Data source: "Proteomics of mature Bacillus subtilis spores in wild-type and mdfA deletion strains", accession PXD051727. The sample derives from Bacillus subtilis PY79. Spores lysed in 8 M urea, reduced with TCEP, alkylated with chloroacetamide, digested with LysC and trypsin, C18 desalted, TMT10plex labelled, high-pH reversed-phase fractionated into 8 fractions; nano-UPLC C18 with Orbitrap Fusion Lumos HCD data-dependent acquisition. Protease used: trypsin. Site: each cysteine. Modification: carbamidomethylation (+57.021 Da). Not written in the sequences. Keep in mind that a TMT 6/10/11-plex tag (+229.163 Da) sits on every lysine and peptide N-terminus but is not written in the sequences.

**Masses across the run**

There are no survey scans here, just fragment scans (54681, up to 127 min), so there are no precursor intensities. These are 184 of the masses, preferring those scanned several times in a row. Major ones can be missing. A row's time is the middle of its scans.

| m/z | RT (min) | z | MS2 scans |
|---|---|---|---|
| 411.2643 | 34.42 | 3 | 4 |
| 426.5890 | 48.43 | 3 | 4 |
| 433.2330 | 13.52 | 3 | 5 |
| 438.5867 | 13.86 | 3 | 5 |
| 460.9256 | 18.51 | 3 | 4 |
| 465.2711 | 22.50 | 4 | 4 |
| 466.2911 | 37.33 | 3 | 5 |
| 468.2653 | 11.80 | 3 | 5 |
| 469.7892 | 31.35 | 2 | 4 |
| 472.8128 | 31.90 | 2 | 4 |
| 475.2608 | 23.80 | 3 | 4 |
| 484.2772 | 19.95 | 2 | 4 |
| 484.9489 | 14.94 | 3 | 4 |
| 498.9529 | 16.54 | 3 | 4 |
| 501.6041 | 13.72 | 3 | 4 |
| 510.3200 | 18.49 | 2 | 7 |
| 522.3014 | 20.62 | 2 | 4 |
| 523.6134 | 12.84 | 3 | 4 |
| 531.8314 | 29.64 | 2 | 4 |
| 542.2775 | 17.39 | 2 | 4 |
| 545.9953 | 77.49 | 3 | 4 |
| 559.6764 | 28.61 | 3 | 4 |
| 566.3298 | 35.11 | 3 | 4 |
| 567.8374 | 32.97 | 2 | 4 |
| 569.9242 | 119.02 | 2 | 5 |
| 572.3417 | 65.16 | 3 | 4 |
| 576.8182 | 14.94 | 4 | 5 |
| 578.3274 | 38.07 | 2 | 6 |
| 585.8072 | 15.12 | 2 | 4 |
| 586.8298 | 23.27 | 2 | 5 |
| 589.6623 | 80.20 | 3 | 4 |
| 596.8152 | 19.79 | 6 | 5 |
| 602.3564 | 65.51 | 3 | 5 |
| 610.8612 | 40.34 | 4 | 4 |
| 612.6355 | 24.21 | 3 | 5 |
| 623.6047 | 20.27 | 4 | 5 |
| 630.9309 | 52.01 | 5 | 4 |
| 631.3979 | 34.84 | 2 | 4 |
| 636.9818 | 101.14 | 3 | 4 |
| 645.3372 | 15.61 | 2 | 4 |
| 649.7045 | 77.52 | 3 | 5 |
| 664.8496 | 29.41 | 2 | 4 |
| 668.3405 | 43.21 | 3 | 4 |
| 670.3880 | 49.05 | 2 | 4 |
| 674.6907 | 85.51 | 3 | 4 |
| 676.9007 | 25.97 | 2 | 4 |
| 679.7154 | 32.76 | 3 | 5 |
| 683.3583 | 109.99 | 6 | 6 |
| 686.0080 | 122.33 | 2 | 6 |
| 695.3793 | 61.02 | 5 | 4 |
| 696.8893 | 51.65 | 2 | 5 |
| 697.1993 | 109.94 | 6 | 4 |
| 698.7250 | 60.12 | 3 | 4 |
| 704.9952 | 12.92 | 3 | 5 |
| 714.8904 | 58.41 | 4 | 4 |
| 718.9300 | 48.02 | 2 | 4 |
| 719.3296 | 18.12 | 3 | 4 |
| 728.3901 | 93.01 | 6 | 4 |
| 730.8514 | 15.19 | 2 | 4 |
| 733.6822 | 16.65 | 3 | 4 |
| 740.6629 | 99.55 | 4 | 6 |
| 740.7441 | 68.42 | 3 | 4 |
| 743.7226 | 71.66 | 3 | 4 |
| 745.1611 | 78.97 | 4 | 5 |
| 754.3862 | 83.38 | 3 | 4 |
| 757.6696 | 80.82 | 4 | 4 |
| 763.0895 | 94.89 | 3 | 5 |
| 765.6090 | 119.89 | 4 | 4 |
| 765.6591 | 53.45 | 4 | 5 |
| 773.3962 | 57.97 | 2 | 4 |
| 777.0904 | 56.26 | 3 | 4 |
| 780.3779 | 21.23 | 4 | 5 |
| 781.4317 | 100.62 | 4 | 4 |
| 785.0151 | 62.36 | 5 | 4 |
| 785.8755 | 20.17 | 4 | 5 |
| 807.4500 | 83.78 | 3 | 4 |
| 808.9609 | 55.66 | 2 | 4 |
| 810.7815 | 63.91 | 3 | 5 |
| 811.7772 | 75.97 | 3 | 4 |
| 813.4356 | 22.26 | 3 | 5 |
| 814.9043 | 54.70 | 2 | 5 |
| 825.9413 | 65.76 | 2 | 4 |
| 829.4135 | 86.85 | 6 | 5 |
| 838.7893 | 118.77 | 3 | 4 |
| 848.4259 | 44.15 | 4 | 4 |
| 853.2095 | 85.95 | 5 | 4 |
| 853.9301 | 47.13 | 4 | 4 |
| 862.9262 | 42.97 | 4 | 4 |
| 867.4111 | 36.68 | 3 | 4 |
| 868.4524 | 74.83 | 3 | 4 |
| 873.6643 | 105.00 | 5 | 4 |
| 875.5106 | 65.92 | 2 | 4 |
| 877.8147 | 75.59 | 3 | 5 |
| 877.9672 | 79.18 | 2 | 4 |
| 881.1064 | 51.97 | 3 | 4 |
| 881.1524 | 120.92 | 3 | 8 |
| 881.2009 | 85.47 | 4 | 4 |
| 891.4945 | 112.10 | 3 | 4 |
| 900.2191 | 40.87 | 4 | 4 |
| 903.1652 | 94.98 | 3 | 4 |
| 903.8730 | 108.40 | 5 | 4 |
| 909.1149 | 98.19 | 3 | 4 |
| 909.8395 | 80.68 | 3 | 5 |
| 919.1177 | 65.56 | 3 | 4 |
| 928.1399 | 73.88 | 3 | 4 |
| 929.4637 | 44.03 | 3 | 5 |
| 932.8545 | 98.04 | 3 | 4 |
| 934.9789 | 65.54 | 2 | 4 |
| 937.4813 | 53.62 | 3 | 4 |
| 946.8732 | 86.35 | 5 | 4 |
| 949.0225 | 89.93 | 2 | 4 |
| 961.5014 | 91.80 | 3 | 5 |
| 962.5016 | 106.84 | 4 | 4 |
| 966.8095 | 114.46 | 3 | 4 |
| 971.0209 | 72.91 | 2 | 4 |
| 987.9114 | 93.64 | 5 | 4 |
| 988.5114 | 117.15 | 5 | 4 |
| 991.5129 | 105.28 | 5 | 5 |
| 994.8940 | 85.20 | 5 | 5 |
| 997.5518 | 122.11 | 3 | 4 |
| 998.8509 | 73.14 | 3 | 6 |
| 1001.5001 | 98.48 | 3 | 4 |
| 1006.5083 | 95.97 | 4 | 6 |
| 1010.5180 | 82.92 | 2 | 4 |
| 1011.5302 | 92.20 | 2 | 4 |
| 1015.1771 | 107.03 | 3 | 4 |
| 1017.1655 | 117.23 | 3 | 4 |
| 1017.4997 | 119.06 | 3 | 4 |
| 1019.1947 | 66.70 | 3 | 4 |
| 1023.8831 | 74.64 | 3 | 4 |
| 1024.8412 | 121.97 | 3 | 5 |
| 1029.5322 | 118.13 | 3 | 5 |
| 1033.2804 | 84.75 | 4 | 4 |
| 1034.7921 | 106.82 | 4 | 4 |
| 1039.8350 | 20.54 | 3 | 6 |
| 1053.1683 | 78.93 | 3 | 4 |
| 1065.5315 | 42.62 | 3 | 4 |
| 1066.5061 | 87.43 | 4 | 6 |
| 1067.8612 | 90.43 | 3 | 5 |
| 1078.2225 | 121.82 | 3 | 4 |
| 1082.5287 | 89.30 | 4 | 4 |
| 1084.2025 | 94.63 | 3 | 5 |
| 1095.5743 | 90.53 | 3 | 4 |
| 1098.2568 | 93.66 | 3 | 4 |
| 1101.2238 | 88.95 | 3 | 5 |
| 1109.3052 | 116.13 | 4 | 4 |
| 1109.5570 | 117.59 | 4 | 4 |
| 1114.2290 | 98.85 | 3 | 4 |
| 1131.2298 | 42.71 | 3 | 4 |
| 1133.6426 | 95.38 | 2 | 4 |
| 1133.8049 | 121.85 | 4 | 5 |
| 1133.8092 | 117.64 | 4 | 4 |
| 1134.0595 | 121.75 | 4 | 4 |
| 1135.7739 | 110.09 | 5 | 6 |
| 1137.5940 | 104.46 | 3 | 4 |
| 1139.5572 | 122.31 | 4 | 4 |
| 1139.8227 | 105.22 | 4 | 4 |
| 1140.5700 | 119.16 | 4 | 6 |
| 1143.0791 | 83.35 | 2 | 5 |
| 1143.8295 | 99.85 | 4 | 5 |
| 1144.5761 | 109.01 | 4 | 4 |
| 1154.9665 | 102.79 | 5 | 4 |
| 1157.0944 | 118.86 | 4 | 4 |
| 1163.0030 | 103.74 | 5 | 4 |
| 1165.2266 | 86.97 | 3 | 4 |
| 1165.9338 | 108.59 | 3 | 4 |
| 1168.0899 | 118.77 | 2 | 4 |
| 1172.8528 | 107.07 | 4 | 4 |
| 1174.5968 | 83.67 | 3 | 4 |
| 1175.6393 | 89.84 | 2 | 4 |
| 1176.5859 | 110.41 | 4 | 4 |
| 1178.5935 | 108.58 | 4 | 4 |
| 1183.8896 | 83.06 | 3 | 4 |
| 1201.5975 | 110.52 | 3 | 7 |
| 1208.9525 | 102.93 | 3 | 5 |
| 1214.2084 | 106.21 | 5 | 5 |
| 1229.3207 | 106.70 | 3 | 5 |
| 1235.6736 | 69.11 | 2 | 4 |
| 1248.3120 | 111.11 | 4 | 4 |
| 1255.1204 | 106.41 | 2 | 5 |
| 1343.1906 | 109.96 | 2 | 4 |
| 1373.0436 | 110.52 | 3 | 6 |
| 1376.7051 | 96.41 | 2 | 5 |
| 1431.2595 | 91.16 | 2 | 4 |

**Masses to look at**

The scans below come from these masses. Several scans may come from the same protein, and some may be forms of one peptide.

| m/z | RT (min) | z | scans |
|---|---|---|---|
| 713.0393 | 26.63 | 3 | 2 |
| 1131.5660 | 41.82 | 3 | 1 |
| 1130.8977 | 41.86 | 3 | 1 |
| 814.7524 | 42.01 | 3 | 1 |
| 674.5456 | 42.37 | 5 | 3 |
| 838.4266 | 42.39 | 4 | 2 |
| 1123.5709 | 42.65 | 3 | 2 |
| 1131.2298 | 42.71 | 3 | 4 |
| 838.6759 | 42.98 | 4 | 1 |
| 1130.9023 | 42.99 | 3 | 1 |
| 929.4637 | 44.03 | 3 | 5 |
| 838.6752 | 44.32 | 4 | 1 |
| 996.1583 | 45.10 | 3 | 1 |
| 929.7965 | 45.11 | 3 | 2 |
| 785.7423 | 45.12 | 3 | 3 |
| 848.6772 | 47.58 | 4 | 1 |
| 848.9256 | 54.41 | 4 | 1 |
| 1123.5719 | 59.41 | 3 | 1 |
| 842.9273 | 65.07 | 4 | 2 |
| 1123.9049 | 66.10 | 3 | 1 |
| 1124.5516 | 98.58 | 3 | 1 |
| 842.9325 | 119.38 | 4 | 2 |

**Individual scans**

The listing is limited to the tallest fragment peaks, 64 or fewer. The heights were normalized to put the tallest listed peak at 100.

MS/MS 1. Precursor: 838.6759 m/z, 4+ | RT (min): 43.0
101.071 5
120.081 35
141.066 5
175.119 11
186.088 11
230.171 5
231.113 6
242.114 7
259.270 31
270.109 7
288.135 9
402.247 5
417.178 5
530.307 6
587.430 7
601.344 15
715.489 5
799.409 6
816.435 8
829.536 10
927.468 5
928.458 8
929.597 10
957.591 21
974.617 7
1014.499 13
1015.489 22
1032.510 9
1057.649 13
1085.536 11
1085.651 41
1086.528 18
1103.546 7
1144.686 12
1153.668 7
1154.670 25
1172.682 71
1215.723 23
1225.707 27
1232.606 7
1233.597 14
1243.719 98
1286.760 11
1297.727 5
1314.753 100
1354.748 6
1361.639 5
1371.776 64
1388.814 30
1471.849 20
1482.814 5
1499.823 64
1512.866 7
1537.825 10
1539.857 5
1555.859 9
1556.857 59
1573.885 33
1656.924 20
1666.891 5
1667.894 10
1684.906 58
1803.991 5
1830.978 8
Peak labels: none made
Match: no peptide assigned

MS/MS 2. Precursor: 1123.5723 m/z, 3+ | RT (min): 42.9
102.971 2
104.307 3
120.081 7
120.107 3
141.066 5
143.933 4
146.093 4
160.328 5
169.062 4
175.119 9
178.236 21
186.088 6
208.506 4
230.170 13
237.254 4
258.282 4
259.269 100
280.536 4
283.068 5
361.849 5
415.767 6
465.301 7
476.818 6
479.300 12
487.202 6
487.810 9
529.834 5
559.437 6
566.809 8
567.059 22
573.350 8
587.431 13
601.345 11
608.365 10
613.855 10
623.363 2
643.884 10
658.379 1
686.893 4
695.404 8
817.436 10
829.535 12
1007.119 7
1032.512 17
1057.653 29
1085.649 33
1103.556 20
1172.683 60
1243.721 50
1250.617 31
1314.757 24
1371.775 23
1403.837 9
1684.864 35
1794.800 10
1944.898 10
Peak labels: 175.119 = y1 +R, 601.345 = y5, 1032.512 = y9, 1103.556 = y10 +A, 1250.617 = y11 +F, 587.431 = b1 +K, 829.535 = b3 +QN, 479.300 = b4 2+ +Q, 1085.649 = b5 +Q, 1172.683 = b6 +S, 1243.721 = b7 +A, 1314.757 = b8 +A, 1371.775 = b9 +G, 613.855 = b7-NH3 2+, 559.437 = a1, 1057.653 = a5, 1684.864 = precursor 2+, 186.088 = int GQ, 120.081 = imm(F), 230.170 = cleaved tag
Match: KQNQQSAAGQGQFGTEFASETNAQQVR
Posterior probability: 0.99

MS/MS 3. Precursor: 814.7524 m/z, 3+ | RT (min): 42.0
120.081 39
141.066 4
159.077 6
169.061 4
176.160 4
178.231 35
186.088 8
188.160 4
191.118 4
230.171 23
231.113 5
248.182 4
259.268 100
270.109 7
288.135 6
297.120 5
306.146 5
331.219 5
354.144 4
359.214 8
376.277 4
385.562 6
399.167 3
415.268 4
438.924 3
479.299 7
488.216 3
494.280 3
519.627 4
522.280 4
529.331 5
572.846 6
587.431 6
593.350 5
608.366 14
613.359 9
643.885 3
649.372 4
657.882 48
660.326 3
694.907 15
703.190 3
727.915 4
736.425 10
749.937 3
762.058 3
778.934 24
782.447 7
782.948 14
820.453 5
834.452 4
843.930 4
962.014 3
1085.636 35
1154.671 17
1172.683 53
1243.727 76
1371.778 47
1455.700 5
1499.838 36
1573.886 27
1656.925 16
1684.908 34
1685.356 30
Relative to scan 2, this peptide measures about 926.46 Da lighter. The peaks in common include scan 2's b1, b4 2+, b6, b7 and b9.
Peak labels: 587.431 = b1 +K, 415.268 = b3 2+ +QN, 479.299 = b4 2+ +Q, 1172.683 = b6 +QS, 1243.727 = b7 +A, 657.882 = b8 2+ +A, 1371.778 = b9 +G, 1499.838 = b10 +Q, 778.934 = b11 2+ +G, 1684.908 = b12 +Q, 159.077 = y2-H2O, 306.146 = y3-H2O, 1154.671 = b6-H2O, 613.359 = b7-H2O 2+, 649.372 = b8-NH3 2+, 834.452 = b12-NH3 2+, 1656.925 = a12, 186.088 = int GQ, 120.081 = imm(F), 230.171 = cleaved tag
Match: KQNQQSAAGQGQFGTEFAS
Posterior probability: 0.99

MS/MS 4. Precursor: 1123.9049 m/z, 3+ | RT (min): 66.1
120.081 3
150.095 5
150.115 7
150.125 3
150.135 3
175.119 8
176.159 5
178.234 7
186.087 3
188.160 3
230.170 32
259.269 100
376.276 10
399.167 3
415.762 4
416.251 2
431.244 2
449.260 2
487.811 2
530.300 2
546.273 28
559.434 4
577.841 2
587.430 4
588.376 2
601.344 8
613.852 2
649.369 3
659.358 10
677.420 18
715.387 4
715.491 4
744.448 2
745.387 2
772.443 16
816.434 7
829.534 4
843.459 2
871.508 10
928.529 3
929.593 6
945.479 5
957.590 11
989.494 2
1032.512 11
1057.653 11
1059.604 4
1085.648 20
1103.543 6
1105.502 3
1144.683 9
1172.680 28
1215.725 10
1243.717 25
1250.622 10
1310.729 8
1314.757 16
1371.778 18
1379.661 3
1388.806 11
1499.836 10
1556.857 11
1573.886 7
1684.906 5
Peak labels: 175.119 = y1 +R, 530.300 = y4 +QQV, 601.344 = y5 +A, 715.387 = y6 +N, 816.434 = y7 +T, 945.479 = y8 +E, 1032.512 = y9 +S, 1103.543 = y10 +A, 1250.622 = y11 +F, 1379.661 = y12 +E, 587.430 = b1 +K, 715.491 = b2 +Q, 829.534 = b3 +N, 957.590 = b4 +Q, 1085.648 = b5 +Q, 1172.680 = b6 +S, 1243.717 = b7 +A, 1314.757 = b8 +A, 1371.778 = b9 +G, 1499.836 = b10 +Q, 1556.857 = b11 +G, 1684.906 = b12 +Q, 577.841 = b6-H2O 2+, 613.852 = b7-NH3 2+, 649.369 = b8-NH3 2+, 559.434 = a1, 929.593 = a4, 1057.653 = a5, 1144.683 = a6, 1215.725 = a7, 120.081 = imm(F), 230.170 = cleaved tag
Match: KQNQQSAAGQGQFGTEFASETNAQQVR with an M+1 precursor
Posterior probability: 0.90

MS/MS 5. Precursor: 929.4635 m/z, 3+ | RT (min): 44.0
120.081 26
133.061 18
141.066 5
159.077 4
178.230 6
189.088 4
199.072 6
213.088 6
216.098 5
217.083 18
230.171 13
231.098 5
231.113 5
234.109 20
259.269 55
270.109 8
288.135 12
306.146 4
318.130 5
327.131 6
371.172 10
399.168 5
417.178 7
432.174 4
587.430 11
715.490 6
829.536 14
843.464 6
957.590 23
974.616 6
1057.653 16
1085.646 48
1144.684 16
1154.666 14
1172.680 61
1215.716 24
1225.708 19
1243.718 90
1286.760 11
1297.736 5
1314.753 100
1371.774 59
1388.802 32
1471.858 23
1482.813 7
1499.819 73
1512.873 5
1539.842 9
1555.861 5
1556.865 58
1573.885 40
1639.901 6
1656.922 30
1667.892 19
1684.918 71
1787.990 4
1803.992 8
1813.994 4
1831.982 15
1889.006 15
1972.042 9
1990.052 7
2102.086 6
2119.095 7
Relative to scan 3, this peptide measures about 344.13 Da heavier. Shared peaks include that scan's b1, b6, b7, b9 and b12.
Peak labels: 133.061 = y1 +N, 234.109 = y2 +T, 587.430 = b1 +K, 715.490 = b2 +Q, 829.536 = b3 +N, 957.590 = b4 +Q, 1085.646 = b5 +Q, 1172.680 = b6 +S, 1243.718 = b7 +A, 1314.753 = b8 +A, 1371.774 = b9 +G, 1556.865 = b11 +QG, 1684.918 = b12 +Q, 1831.982 = b13 +F, 1889.006 = b14 +G, 1990.052 = b15 +T, 2119.095 = b16 +E, 216.098 = y2-H2O, 217.083 = y2-NH3, 432.174 = y4-H2O, 1154.666 = b6-H2O, 1225.708 = b7-H2O, 1297.736 = b8-NH3, 1482.813 = b10-NH3, 1539.842 = b11-NH3, 1667.892 = b12-NH3, 1972.042 = b15-H2O, 2102.086 = b16-NH3, 1057.653 = a5, 1144.684 = a6, 1215.716 = a7, 1286.760 = a8, 1656.922 = a12, 1803.992 = a13, 141.066 = int SA-H2O, 159.077 = int SA, 213.088 = int TE-H2O, 231.098 = int TE, 288.135 = int FGT-H2O, 306.146 = int FGT, 318.130 = int SET, 120.081 = imm(F), 230.171 = cleaved tag
Match: KQNQQSAAGQGQFGTEFASETN
Posterior probability: 0.99

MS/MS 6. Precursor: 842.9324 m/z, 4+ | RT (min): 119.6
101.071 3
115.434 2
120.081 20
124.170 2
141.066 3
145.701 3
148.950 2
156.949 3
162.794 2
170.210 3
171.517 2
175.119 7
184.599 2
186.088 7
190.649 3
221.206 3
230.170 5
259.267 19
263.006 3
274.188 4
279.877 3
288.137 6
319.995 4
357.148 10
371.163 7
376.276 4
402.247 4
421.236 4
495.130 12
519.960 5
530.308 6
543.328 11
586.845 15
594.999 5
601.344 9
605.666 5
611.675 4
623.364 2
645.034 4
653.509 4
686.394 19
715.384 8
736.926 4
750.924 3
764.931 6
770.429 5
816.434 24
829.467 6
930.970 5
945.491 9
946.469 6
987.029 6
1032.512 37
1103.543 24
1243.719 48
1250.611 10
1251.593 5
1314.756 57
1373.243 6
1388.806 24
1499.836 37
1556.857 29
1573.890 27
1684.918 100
The same neutral mass as scan 2, at another charge, but 77 min later. Recurring here: that scan's b7, b8, y1, y5, y9, y10 and y11.
Peak labels: 175.119 = y1 +R, 274.188 = y2 +V, 402.247 = y3 +Q, 530.308 = y4 +Q, 601.344 = y5 +A, 715.384 = y6 +N, 816.434 = y7 +T, 1032.512 = y9 +SE, 1103.543 = y10 +A, 1250.611 = y11 +F, 543.328 = b5 2+, 586.845 = b6 2+ +S, 1243.719 = b7 +A, 1314.756 = b8 +A, 686.394 = b9 2+ +G, 1499.836 = b10 +Q, 1556.857 = b11 +G, 1684.918 = b12 +Q, 186.088 = int GQ, 101.071 = imm(Q), 120.081 = imm(F), 230.170 = cleaved tag
Match: KQNQQSAAGQGQFGTEFASETNAQQVR
Posterior probability: 0.99

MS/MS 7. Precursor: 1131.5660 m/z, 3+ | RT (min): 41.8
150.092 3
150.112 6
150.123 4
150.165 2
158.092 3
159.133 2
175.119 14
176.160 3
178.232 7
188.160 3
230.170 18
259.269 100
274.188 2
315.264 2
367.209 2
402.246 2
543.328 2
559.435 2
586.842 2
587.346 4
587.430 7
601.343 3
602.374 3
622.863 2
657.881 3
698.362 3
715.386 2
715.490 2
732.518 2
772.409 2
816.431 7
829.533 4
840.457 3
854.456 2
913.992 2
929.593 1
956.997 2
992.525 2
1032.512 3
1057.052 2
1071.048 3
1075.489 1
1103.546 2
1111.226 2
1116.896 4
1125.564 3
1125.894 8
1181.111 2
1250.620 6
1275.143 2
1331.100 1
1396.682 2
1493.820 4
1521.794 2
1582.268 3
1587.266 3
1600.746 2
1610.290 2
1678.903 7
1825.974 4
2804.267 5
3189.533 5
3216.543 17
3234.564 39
Against scan 6, the neutral mass is about 23.98 Da heavier. Shared peaks include that scan's y2, y3, y5, y6, y7, y9, y10 and y11.
Peak labels: 175.119 = y1 +R, 274.188 = y2 +V, 402.246 = y3 +Q, 601.343 = y5 +AQ, 715.386 = y6 +N, 816.431 = y7 +T, 1032.512 = y9 +SE, 1103.546 = y10 +A, 1250.620 = y11 +F, 1075.489 = y20 2+, 587.430 = b1 +K, 715.490 = b2 +Q, 829.533 = b3 +N, 543.328 = b5 2+ +QQ, 586.842 = b6 2+ +S, 657.881 = b8 2+ +AA, 1396.682 = b22 2+, 158.092 = y1-NH3, 698.362 = y6-NH3, 559.435 = a1, 1125.564 = precursor-H2O 3+, 1125.894 = precursor-NH3 3+, 230.170 = cleaved tag
Match: KQNQQSAAGQGQFGTEFASETNAQQVR plus an aluminium ion in place of three protons (+23.958 Da), site not determined
Posterior probability: 0.90

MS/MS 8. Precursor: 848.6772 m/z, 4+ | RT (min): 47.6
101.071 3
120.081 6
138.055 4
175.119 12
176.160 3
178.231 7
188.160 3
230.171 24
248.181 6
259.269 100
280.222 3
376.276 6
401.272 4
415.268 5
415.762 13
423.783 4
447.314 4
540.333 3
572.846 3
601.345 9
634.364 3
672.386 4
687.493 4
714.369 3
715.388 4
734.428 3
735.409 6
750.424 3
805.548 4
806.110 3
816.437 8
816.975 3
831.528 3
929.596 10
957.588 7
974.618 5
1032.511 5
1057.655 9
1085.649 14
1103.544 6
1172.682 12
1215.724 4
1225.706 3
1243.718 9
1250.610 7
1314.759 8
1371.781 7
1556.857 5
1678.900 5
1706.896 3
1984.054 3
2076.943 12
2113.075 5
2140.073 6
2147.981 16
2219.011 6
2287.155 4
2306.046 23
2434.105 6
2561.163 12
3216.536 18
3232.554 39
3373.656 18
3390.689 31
Peak labels: 175.119 = y1 +R, 601.345 = y5, 415.268 = b3 2+ +KQN, 957.588 = b4 +Q, 1085.649 = b5 +Q, 1172.682 = b6 +S, 1243.718 = b7 +A, 1314.759 = b8 +A, 1371.781 = b9 +G, 750.424 = b10 2+ +Q, 1556.857 = b11 +G, 1225.706 = b7-H2O, 687.493 = a2, 929.596 = a4, 1057.655 = a5, 1215.724 = a7, 101.071 = imm(Q), 120.081 = imm(F), 230.171 = cleaved tag
Match: KQNQQSAAGQGQFGTEFASETDAQQVR plus a sodium ion in place of a proton (+21.982 Da), site not determined
Posterior probability: 0.40

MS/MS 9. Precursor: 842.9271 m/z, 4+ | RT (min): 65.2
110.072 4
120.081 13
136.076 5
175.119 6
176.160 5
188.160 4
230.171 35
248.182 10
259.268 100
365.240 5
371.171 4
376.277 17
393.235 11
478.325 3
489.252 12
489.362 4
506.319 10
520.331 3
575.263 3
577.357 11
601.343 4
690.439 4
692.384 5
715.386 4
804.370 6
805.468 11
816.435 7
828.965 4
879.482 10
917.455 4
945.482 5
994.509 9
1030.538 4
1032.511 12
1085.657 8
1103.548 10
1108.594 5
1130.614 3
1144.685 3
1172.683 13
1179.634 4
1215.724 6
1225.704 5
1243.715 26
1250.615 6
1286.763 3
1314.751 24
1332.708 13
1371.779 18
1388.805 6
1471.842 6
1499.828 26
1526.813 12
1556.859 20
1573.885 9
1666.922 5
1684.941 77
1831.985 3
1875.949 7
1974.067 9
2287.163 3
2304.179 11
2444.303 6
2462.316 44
Same neutral mass as scan 2, in a different charge state, but 22 min later. Recurring here: scan 2's b7, b8, b9, y1, y5, y9, y10 and y11.
Peak labels: 175.119 = y1 +R, 601.343 = y5, 715.386 = y6 +N, 816.435 = y7 +T, 945.482 = y8 +E, 1032.511 = y9 +S, 1103.548 = y10 +A, 1250.615 = y11 +F, 1085.657 = b5, 1172.683 = b6 +S, 1243.715 = b7 +A, 1314.751 = b8 +A, 1371.779 = b9 +G, 1499.828 = b10 +Q, 1556.859 = b11 +G, 1831.985 = b13 +QF, 1225.704 = b7-H2O, 1666.922 = b12-H2O, 1144.685 = a6, 1215.724 = a7, 1286.763 = a8, 1471.842 = a10, 371.171 = int QNQ, 120.081 = imm(F), 230.171 = cleaved tag
Match: KQNQQSAAGQGQFGTEFASETNAQQVR
Posterior probability: 0.99

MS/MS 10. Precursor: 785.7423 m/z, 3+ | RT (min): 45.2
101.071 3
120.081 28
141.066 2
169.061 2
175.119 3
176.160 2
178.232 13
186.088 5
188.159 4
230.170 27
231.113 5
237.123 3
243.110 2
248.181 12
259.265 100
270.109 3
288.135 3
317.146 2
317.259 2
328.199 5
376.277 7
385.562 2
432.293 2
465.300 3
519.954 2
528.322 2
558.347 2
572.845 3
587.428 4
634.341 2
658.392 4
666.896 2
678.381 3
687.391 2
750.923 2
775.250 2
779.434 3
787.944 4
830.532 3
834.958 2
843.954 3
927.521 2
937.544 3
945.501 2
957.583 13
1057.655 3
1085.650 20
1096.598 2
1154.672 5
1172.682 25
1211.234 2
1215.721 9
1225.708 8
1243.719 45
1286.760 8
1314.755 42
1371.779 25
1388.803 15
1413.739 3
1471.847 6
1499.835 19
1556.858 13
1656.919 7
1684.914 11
Relative to scan 3, this peptide measures about 87.03 Da lighter. The peaks in common include that scan's b1, b6, b7, b9, b10 and b12.
Peak labels: 237.123 = y2 +FA, 587.428 = b1 +K, 957.583 = b4 +QNQ, 1085.650 = b5 +Q, 1172.682 = b6 +S, 1243.719 = b7 +A, 1314.755 = b8 +A, 1371.779 = b9 +G, 1499.835 = b10 +Q, 1556.858 = b11 +G, 1684.914 = b12 +Q, 1154.672 = b6-H2O, 1225.708 = b7-H2O, 1057.655 = a5, 1215.721 = a7, 1286.760 = a8, 1471.847 = a10, 1656.919 = a12, 186.088 = int GQ, 243.110 = int QN, 101.071 = imm(Q), 120.081 = imm(F), 230.170 = cleaved tag
Match: KQNQQSAAGQGQFGTEFA
Posterior probability: 0.99

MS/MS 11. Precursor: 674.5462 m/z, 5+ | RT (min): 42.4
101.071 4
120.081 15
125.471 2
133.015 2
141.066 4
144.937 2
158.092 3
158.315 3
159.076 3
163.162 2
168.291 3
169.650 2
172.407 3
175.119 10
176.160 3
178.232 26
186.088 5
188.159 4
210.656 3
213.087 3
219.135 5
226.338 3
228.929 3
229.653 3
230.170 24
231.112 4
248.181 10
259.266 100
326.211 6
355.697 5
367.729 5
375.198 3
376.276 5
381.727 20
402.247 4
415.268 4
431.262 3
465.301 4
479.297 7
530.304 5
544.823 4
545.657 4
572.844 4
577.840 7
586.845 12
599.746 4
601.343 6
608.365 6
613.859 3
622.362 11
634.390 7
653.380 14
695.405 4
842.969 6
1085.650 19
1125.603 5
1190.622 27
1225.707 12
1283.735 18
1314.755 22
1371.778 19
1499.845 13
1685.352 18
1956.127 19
Same neutral mass as scan 2, in a different charge state. The peaks in common include that scan's b4 2+, b5, b8, b9, y1 and y5.
Peak labels: 175.119 = y1 +R, 402.247 = y3 +QV, 530.304 = y4 +Q, 601.343 = y5 +A, 415.268 = b3 2+ +KQN, 479.297 = b4 2+ +Q, 1085.650 = b5 +Q, 586.845 = b6 2+ +S, 622.362 = b7 2+ +A, 1314.755 = b8 +A, 1371.778 = b9 +G, 1499.845 = b10 +Q, 842.969 = b12 2+ +GQ, 158.092 = y1-NH3, 577.840 = b6-H2O 2+, 1225.707 = b7-H2O, 101.071 = imm(Q), 120.081 = imm(F), 230.170 = cleaved tag
Match: KQNQQSAAGQGQFGTEFASETNAQQVR
Posterior probability: 0.99

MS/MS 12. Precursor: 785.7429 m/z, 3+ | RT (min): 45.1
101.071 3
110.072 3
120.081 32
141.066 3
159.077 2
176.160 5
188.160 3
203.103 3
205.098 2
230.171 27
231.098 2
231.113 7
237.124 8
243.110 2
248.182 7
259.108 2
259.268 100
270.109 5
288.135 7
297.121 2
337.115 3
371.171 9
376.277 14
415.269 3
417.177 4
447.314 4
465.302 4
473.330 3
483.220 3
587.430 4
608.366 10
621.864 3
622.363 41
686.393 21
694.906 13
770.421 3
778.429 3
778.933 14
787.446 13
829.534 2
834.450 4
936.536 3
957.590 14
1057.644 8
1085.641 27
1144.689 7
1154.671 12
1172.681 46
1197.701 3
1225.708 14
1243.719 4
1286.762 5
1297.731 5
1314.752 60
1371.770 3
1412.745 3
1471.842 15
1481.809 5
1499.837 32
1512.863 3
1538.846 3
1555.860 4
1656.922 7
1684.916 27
Same precursor as scan 10 and at about the same time. The peaks in common include scan 10's b5, b6, b7, b8, b9, b10, b12 and y2.
Peak labels: 237.124 = y2 +FA, 587.430 = b1 +K, 829.534 = b3 +QN, 415.269 = b3 2+, 957.590 = b4 +Q, 1085.641 = b5 +Q, 1172.681 = b6 +S, 1243.719 = b7 +A, 622.363 = b7 2+, 1314.752 = b8 +A, 1371.770 = b9 +G, 686.393 = b9 2+, 1499.837 = b10 +Q, 778.933 = b11 2+ +G, 1684.916 = b12 +Q, 1154.671 = b6-H2O, 1225.708 = b7-H2O, 1297.731 = b8-NH3, 1538.846 = b11-H2O, 770.421 = b11-NH3 2+, 834.450 = b12-NH3 2+, 1144.689 = a6, 1286.762 = a8, 1471.842 = a10, 1656.922 = a12, 141.066 = int SA-H2O, 159.077 = int SA, 203.103 = int TE-CO, 205.098 = int FG, 231.098 = int TE, 243.110 = int QN, 371.171 = int QNQ, 101.071 = imm(Q), 120.081 = imm(F), 230.171 = cleaved tag
Match: KQNQQSAAGQGQFGTEFA
Posterior probability: 0.99

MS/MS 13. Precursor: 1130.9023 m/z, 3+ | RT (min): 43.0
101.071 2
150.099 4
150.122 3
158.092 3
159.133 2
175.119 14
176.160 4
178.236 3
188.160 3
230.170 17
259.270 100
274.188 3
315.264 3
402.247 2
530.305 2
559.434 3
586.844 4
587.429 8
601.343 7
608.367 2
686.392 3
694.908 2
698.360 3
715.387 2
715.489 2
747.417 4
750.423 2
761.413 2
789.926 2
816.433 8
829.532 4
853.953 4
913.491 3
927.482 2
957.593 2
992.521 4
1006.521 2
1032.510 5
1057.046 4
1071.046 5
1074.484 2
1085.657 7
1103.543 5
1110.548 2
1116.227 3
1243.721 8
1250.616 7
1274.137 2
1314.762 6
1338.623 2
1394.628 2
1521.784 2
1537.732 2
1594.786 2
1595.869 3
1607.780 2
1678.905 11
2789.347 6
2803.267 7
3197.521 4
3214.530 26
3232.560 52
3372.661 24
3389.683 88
Peak labels: none made
Match: unidentified

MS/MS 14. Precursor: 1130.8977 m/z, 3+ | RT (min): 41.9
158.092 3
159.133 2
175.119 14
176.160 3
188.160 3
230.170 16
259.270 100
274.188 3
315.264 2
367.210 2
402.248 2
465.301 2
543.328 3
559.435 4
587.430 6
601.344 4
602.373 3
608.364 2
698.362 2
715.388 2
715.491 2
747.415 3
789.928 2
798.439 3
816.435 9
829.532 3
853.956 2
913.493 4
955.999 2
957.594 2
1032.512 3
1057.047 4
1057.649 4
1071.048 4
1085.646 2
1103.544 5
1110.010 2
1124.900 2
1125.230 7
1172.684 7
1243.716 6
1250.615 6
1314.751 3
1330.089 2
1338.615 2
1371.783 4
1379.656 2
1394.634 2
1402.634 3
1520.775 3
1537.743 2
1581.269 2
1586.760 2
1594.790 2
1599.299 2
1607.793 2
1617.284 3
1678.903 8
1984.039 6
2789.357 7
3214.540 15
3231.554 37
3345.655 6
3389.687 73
Peak labels: none made
Match: unidentified

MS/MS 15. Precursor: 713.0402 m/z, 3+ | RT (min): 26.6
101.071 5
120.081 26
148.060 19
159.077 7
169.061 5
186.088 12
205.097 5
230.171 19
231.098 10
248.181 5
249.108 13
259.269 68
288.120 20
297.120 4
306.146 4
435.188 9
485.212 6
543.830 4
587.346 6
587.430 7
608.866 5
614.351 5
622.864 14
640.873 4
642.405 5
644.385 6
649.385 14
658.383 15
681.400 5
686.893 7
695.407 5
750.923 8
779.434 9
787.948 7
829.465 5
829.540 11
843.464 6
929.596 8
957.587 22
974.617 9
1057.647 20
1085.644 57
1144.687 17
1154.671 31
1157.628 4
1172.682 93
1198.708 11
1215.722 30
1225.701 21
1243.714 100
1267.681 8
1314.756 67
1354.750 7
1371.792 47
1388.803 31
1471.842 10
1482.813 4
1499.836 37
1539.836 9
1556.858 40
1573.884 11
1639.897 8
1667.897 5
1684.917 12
Relative to scan 10, the neutral mass is about 218.11 Da lighter. Shared peaks include scan 10's b5, b6, b7, b8, b9, b10, b11 and b12.
Peak labels: 148.060 = y1 +E, 249.108 = y2 +T, 587.430 = b1 +K, 829.540 = b3 +QN, 957.587 = b4 +Q, 1085.644 = b5 +Q, 1172.682 = b6 +S, 1243.714 = b7 +A, 1314.756 = b8 +A, 1371.792 = b9 +G, 1499.836 = b10 +Q, 1556.858 = b11 +G, 1684.917 = b12 +Q, 231.098 = y2-H2O, 288.120 = y3-H2O, 435.188 = y4-H2O, 1154.671 = b6-H2O, 1225.701 = b7-H2O, 1354.750 = b9-NH3, 1482.813 = b10-NH3, 1539.836 = b11-NH3, 1667.897 = b12-NH3, 929.596 = a4, 1057.647 = a5, 1144.687 = a6, 1215.722 = a7, 1471.842 = a10, 159.077 = int SA, 186.088 = int GQ, 205.097 = int FG, 306.146 = int FGT, 101.071 = imm(Q), 120.081 = imm(F), 230.171 = cleaved tag
Match: KQNQQSAAGQGQFGTE
Posterior probability: 0.99

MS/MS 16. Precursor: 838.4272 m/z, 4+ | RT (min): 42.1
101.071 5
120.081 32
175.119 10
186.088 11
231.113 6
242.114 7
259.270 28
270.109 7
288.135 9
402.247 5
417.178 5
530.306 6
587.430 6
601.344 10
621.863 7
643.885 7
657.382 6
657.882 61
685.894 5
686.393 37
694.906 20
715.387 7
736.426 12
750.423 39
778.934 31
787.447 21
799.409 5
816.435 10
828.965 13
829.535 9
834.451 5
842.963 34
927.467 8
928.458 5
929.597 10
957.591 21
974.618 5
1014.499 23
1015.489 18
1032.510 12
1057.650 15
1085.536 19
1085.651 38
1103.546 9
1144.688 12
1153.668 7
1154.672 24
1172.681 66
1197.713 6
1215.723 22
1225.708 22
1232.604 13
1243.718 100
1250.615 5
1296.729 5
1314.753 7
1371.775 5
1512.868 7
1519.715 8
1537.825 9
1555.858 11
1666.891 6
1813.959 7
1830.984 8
Peak labels: 175.119 = y1 +R, 402.247 = y3 +QV, 530.306 = y4 +Q, 601.344 = y5 +A, 715.387 = y6 +N, 816.435 = y7 +T, 1032.510 = y9 +SE, 1103.546 = y10 +A, 1250.615 = y11 +F, 1519.715 = y14 +GT[Dehydrated]E, 587.430 = b1 +K, 829.535 = b3 +QN, 957.591 = b4 +Q, 1085.651 = b5 +Q, 1172.681 = b6 +S, 1243.718 = b7 +A, 1314.753 = b8 +A, 657.882 = b8 2+, 1371.775 = b9 +G, 686.393 = b9 2+, 750.423 = b10 2+ +Q, 778.934 = b11 2+ +G, 842.963 = b12 2+ +Q, 799.409 = y7-NH3, 927.467 = y8-H2O, 928.458 = y8-NH3, 1014.499 = y9-H2O, 1015.489 = y9-NH3, 1085.536 = y10-H2O, 1232.604 = y11-H2O, 1154.672 = b6-H2O, 1225.708 = b7-H2O, 834.451 = b12-NH3 2+, 929.597 = a4, 1057.650 = a5, 1144.688 = a6, 1215.723 = a7, 186.088 = int GQ, 270.109 = int GT[Dehydrated]E, 288.135 = int FGT[Dehydrated], 417.178 = int FGT[Dehydrated]E, 101.071 = imm(Q), 120.081 = imm(F)
Match: KQNQQSAAGQGQFGT[Dehydrated]EFASETNAQQVR
Posterior probability: 0.40
Alternative assignments: KQNQQSAAGQGQFGTE[Dehydrated]FASETNAQQVR (confidence 0.20); KQNQQSAAGQGQFGTEFASE[Dehydrated]TNAQQVR (confidence 0.20); KQNQQSAAGQGQFGTEFAS[Dehydrated]ETNAQQVR (confidence 0.05)

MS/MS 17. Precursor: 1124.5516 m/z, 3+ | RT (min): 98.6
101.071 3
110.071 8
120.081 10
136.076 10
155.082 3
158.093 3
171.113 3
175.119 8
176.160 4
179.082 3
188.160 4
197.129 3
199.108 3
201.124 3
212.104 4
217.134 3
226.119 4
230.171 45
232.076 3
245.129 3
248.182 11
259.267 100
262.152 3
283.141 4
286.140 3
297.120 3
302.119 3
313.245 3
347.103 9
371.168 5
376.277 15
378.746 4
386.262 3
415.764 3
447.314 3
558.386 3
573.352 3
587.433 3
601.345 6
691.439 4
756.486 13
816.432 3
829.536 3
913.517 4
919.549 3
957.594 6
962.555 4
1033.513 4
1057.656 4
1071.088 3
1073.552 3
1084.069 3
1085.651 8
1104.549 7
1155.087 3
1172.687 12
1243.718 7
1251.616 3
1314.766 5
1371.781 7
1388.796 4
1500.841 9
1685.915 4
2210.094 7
Peak labels: 175.119 = y1 +R, 601.345 = y5, 1033.513 = y9, 1104.549 = y10 +A, 1251.616 = y11 +F, 587.433 = b1 +K, 829.536 = b3 +QN, 957.594 = b4 +Q, 1085.651 = b5 +Q, 1172.687 = b6 +S, 1243.718 = b7 +A, 1314.766 = b8 +A, 1371.781 = b9 +G, 1500.841 = b10 +Q[Deamidated], 1685.915 = b12 +GQ, 158.093 = y1-NH3, 1057.656 = a5, 371.168 = int QNQ, 101.071 = imm(Q), 120.081 = imm(F), 230.171 = cleaved tag
Match: KQNQQSAAGQ[Deamidated]GQFGTEFASETDAQQVR with an M+1 precursor
Posterior probability: 0.60
Alternative assignments: KQNQQSAAGQGQ[Deamidated]FGTEFASETDAQQVR with an M+1 precursor (confidence 0.15); KQNQQSAAGQ[Deamidated]GQ[Deamidated]FGTEFASETDAQQVR (confidence 0.10)

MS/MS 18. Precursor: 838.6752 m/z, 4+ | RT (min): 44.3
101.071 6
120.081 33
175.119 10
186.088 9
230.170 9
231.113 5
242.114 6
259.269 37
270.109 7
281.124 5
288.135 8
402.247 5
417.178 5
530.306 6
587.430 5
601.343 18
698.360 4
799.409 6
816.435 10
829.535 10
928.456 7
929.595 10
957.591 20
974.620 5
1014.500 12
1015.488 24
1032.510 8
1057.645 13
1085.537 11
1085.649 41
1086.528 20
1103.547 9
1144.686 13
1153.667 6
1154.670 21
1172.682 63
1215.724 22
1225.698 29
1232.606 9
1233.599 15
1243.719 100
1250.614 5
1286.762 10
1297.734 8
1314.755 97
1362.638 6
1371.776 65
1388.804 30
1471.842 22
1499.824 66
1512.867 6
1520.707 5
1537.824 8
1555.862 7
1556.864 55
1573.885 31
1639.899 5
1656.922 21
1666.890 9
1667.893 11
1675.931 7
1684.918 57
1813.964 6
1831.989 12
Peak labels: none made
Match: unidentified

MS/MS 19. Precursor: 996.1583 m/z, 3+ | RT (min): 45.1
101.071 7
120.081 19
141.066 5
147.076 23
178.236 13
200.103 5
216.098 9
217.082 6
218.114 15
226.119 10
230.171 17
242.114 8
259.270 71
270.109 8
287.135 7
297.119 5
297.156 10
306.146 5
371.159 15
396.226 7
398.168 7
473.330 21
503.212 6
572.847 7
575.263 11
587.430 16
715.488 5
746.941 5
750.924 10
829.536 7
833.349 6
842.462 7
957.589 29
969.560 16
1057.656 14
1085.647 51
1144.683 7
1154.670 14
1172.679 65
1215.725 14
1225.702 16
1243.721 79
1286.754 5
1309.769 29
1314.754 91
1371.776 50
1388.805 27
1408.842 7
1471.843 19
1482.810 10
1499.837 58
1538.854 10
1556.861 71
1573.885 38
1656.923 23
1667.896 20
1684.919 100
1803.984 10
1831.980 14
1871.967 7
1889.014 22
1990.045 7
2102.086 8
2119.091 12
Compared with scan 3, the neutral mass is about 544.22 Da heavier. Recurring here: that scan's b1, b6, b7, b9, b10 and b12.
Peak labels: 147.076 = y1 +Q, 218.114 = y2 +A, 587.430 = b1 +K, 715.488 = b2 +Q, 829.536 = b3 +N, 957.589 = b4 +Q, 1085.647 = b5 +Q, 1172.679 = b6 +S, 1243.721 = b7 +A, 1314.754 = b8 +A, 1371.776 = b9 +G, 1499.837 = b10 +Q, 1556.861 = b11 +G, 1684.919 = b12 +Q, 1831.980 = b13 +F, 1889.014 = b14 +G, 1990.045 = b15 +T, 2119.091 = b16 +E, 200.103 = y2-H2O, 1154.670 = b6-H2O, 1225.702 = b7-H2O, 1482.810 = b10-NH3, 1538.854 = b11-H2O, 1667.896 = b12-NH3, 1871.967 = b14-NH3, 2102.086 = b16-NH3, 1057.656 = a5, 1144.683 = a6, 1215.725 = a7, 1286.754 = a8, 1471.843 = a10, 1656.923 = a12, 1803.984 = a13, 216.098 = int QS, 217.082 = int SE, 287.135 = int QSA, 306.146 = int FGT, 101.071 = imm(Q), 120.081 = imm(F), 230.171 = cleaved tag
Match: KQNQQSAAGQGQFGTEFASETDAQ
Posterior probability: 0.99

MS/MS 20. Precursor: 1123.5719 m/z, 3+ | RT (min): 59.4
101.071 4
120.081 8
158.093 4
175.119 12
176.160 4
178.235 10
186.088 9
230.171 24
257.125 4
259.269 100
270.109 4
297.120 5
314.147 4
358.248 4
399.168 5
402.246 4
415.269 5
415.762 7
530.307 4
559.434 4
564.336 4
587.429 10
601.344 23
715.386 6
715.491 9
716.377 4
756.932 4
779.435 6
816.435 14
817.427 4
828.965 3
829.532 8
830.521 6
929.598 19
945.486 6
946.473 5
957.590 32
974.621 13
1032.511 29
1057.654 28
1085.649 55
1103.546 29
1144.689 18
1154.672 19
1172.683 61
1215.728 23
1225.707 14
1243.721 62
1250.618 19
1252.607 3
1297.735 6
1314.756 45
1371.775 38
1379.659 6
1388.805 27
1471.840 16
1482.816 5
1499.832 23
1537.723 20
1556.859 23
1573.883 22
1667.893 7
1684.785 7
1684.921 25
The same neutral mass as scan 11, at another charge, but 17 min later. Shared peaks include scan 11's b5, b8, b9, b10, y1, y3, y4 and y5.
Peak labels: 175.119 = y1 +R, 402.246 = y3 +QV, 530.307 = y4 +Q, 601.344 = y5 +A, 715.386 = y6 +N, 816.435 = y7 +T, 945.486 = y8 +E, 1032.511 = y9 +S, 1103.546 = y10 +A, 1250.618 = y11 +F, 1379.659 = y12 +E, 1537.723 = y14 +GT, 1684.785 = y15 +F, 587.429 = b1 +K, 715.491 = b2 +Q, 358.248 = b2 2+, 829.532 = b3 +N, 415.269 = b3 2+, 957.590 = b4 +Q, 1085.649 = b5 +Q, 1172.683 = b6 +S, 1243.721 = b7 +A, 1314.756 = b8 +A, 1371.775 = b9 +G, 1499.832 = b10 +Q, 1556.859 = b11 +G, 1684.921 = b12 +Q, 158.093 = y1-NH3, 1154.672 = b6-H2O, 1225.707 = b7-H2O, 1297.735 = b8-NH3, 1482.816 = b10-NH3, 1667.893 = b12-NH3, 559.434 = a1, 929.598 = a4, 1057.654 = a5, 1144.689 = a6, 1215.728 = a7, 1471.840 = a10, 186.088 = int GQ, 257.125 = int QQ, 314.147 = int QGQ, 101.071 = imm(Q), 120.081 = imm(F), 230.171 = cleaved tag
Match: KQNQQSAAGQGQFGTEFASETNAQQVR
Posterior probability: 0.99

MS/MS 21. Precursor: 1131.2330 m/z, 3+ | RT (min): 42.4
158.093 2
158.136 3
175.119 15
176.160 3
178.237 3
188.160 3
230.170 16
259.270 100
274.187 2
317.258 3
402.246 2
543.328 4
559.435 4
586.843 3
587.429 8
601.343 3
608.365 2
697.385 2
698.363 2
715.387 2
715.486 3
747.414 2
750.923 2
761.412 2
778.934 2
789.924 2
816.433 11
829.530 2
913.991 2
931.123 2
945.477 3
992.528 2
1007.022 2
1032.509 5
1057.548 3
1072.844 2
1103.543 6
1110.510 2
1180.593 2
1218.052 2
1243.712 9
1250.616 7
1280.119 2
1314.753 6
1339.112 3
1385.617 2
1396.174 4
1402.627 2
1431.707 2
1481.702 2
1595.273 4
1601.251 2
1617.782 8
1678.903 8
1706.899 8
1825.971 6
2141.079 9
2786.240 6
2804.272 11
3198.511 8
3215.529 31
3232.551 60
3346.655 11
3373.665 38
Peak labels: none made
Match: none found

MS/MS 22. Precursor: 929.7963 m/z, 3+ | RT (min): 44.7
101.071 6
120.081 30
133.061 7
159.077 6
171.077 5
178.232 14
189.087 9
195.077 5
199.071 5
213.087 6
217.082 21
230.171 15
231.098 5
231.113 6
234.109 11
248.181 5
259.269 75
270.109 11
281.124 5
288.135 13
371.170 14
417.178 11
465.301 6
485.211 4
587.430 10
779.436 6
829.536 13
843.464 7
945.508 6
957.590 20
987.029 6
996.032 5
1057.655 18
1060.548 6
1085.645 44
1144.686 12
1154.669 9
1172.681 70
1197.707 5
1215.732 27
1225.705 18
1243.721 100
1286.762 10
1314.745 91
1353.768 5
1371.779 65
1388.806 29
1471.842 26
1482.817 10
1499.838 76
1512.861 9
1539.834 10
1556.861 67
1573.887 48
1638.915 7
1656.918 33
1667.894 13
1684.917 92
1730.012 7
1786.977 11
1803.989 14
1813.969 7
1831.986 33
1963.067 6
Against scan 19, this peptide measures about 199.09 Da lighter. Recurring here: scan 19's b6, b7, b8, b9, b10, b11, b12 and b13.
Peak labels: 587.430 = b1 +K, 829.536 = b3 +QN, 957.590 = b4 +Q, 1085.645 = b5 +Q, 1172.681 = b6 +S, 1243.721 = b7 +A, 1314.745 = b8 +A, 1371.779 = b9 +G, 1499.838 = b10 +Q, 1556.861 = b11 +G, 1684.917 = b12 +Q, 1831.986 = b13 +F, 217.082 = y2-H2O, 1154.669 = b6-H2O, 1225.705 = b7-H2O, 1353.768 = b9-H2O, 1482.817 = b10-NH3, 1539.834 = b11-NH3, 1667.894 = b12-NH3, 1813.969 = b13-H2O, 1057.655 = a5, 1144.686 = a6, 1215.732 = a7, 1286.762 = a8, 1471.842 = a10, 1656.918 = a12, 1803.989 = a13, 159.077 = int SA, 213.087 = int TE-H2O, 231.098 = int TE, 371.170 = int QNQ, 101.071 = imm(Q), 120.081 = imm(F), 230.171 = cleaved tag
Match: KQNQQSAAGQGQFGTEFASETD
Posterior probability: 0.99

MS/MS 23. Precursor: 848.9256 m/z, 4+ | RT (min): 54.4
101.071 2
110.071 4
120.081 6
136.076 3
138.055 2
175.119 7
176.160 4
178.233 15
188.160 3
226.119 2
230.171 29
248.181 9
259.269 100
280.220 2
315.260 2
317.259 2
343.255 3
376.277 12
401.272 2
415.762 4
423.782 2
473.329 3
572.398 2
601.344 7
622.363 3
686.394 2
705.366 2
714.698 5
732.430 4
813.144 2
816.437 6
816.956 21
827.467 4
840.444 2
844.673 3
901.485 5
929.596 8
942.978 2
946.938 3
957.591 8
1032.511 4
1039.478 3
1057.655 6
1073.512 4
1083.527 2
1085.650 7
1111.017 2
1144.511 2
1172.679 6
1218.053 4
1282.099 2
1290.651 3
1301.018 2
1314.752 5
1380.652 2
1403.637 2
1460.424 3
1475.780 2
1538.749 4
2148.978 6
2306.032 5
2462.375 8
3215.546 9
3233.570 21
Peak labels: 175.119 = y1 +R, 601.344 = y5, 816.437 = y7 +TN, 1032.511 = y9 +SE, 957.591 = b4, 1085.650 = b5 +Q, 1172.679 = b6 +S, 622.363 = b7 2+ +A, 1314.752 = b8 +A, 686.394 = b9 2+ +G, 929.596 = a4, 1057.655 = a5, 844.673 = precursor-NH3 4+, 101.071 = imm(Q), 120.081 = imm(F), 230.171 = cleaved tag
Match: KQNQQSAAGQGQFGTEFASETNAQQVR and an aluminium ion in place of three protons (+23.958 Da), position not fixed by the fragments
Posterior probability: 0.40

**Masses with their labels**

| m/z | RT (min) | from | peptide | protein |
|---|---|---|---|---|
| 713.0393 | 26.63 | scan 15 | KQNQQSAAGQGQFGTE | sspE (or a close relative) |
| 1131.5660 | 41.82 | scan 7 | KQNQQSAAGQGQFGTEFASETNAQQVR, carrying an aluminium ion in place of three protons (+23.958 Da) at an undetermined site | sspE |
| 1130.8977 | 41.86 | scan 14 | unknown | - |
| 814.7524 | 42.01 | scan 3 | KQNQQSAAGQGQFGTEFAS | sspE (or a close relative) |
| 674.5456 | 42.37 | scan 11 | KQNQQSAAGQGQFGTEFASETNAQQVR | sspE |
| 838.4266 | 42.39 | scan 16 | KQNQQSAAGQGQFGT[Dehydrated]EFASETNAQQVR (site uncertain) | sspE |
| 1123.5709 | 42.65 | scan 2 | KQNQQSAAGQGQFGTEFASETNAQQVR | sspE |
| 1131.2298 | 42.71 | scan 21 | unknown | - |
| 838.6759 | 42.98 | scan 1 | unknown | - |
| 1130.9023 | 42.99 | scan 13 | unknown | - |
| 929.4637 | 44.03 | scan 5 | KQNQQSAAGQGQFGTEFASETN | sspE |
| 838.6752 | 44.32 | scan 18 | unknown | - |
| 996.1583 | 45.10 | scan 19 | KQNQQSAAGQGQFGTEFASETDAQ | sspE (or a close relative) |
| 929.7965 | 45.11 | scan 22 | KQNQQSAAGQGQFGTEFASETD | sspE (or a close relative) |
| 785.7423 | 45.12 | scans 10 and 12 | KQNQQSAAGQGQFGTEFA | sspE (or a close relative) |
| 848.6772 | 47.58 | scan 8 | KQNQQSAAGQGQFGTEFASETDAQQVR + a sodium ion in place of a proton (+21.982 Da) (site open) (only a guess) | sspE (or a close relative), if the peptide is right |
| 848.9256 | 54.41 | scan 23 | KQNQQSAAGQGQFGTEFASETNAQQVR, carrying an aluminium ion in place of three protons (+23.958 Da) at an undetermined site (only a guess) | sspE, if the peptide is right |
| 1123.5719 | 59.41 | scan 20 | KQNQQSAAGQGQFGTEFASETNAQQVR | sspE |
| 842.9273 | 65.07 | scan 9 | KQNQQSAAGQGQFGTEFASETNAQQVR | sspE |
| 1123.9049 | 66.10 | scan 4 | KQNQQSAAGQGQFGTEFASETNAQQVR with an M+1 precursor | sspE |
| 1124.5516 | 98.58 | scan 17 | KQNQQSAAGQ[Deamidated]GQFGTEFASETDAQQVR with an M+1 precursor (uncertain) | sspE (or a close relative) |
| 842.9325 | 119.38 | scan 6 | KQNQQSAAGQGQFGTEFASETNAQQVR | sspE |

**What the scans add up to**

- Scans 2, 3, 4, 5, 6, 7, 9, 10, 11, 12, 15, 16, 17, 19, 20 and 22: 8 peptides of Small, acid-soluble spore protein gamma-type (sspE, P07784). These scans cover residues 17-43 of its 84 residues. 6 of the peptides could also come from a close relative. Scans 8 and 23 may belong here too.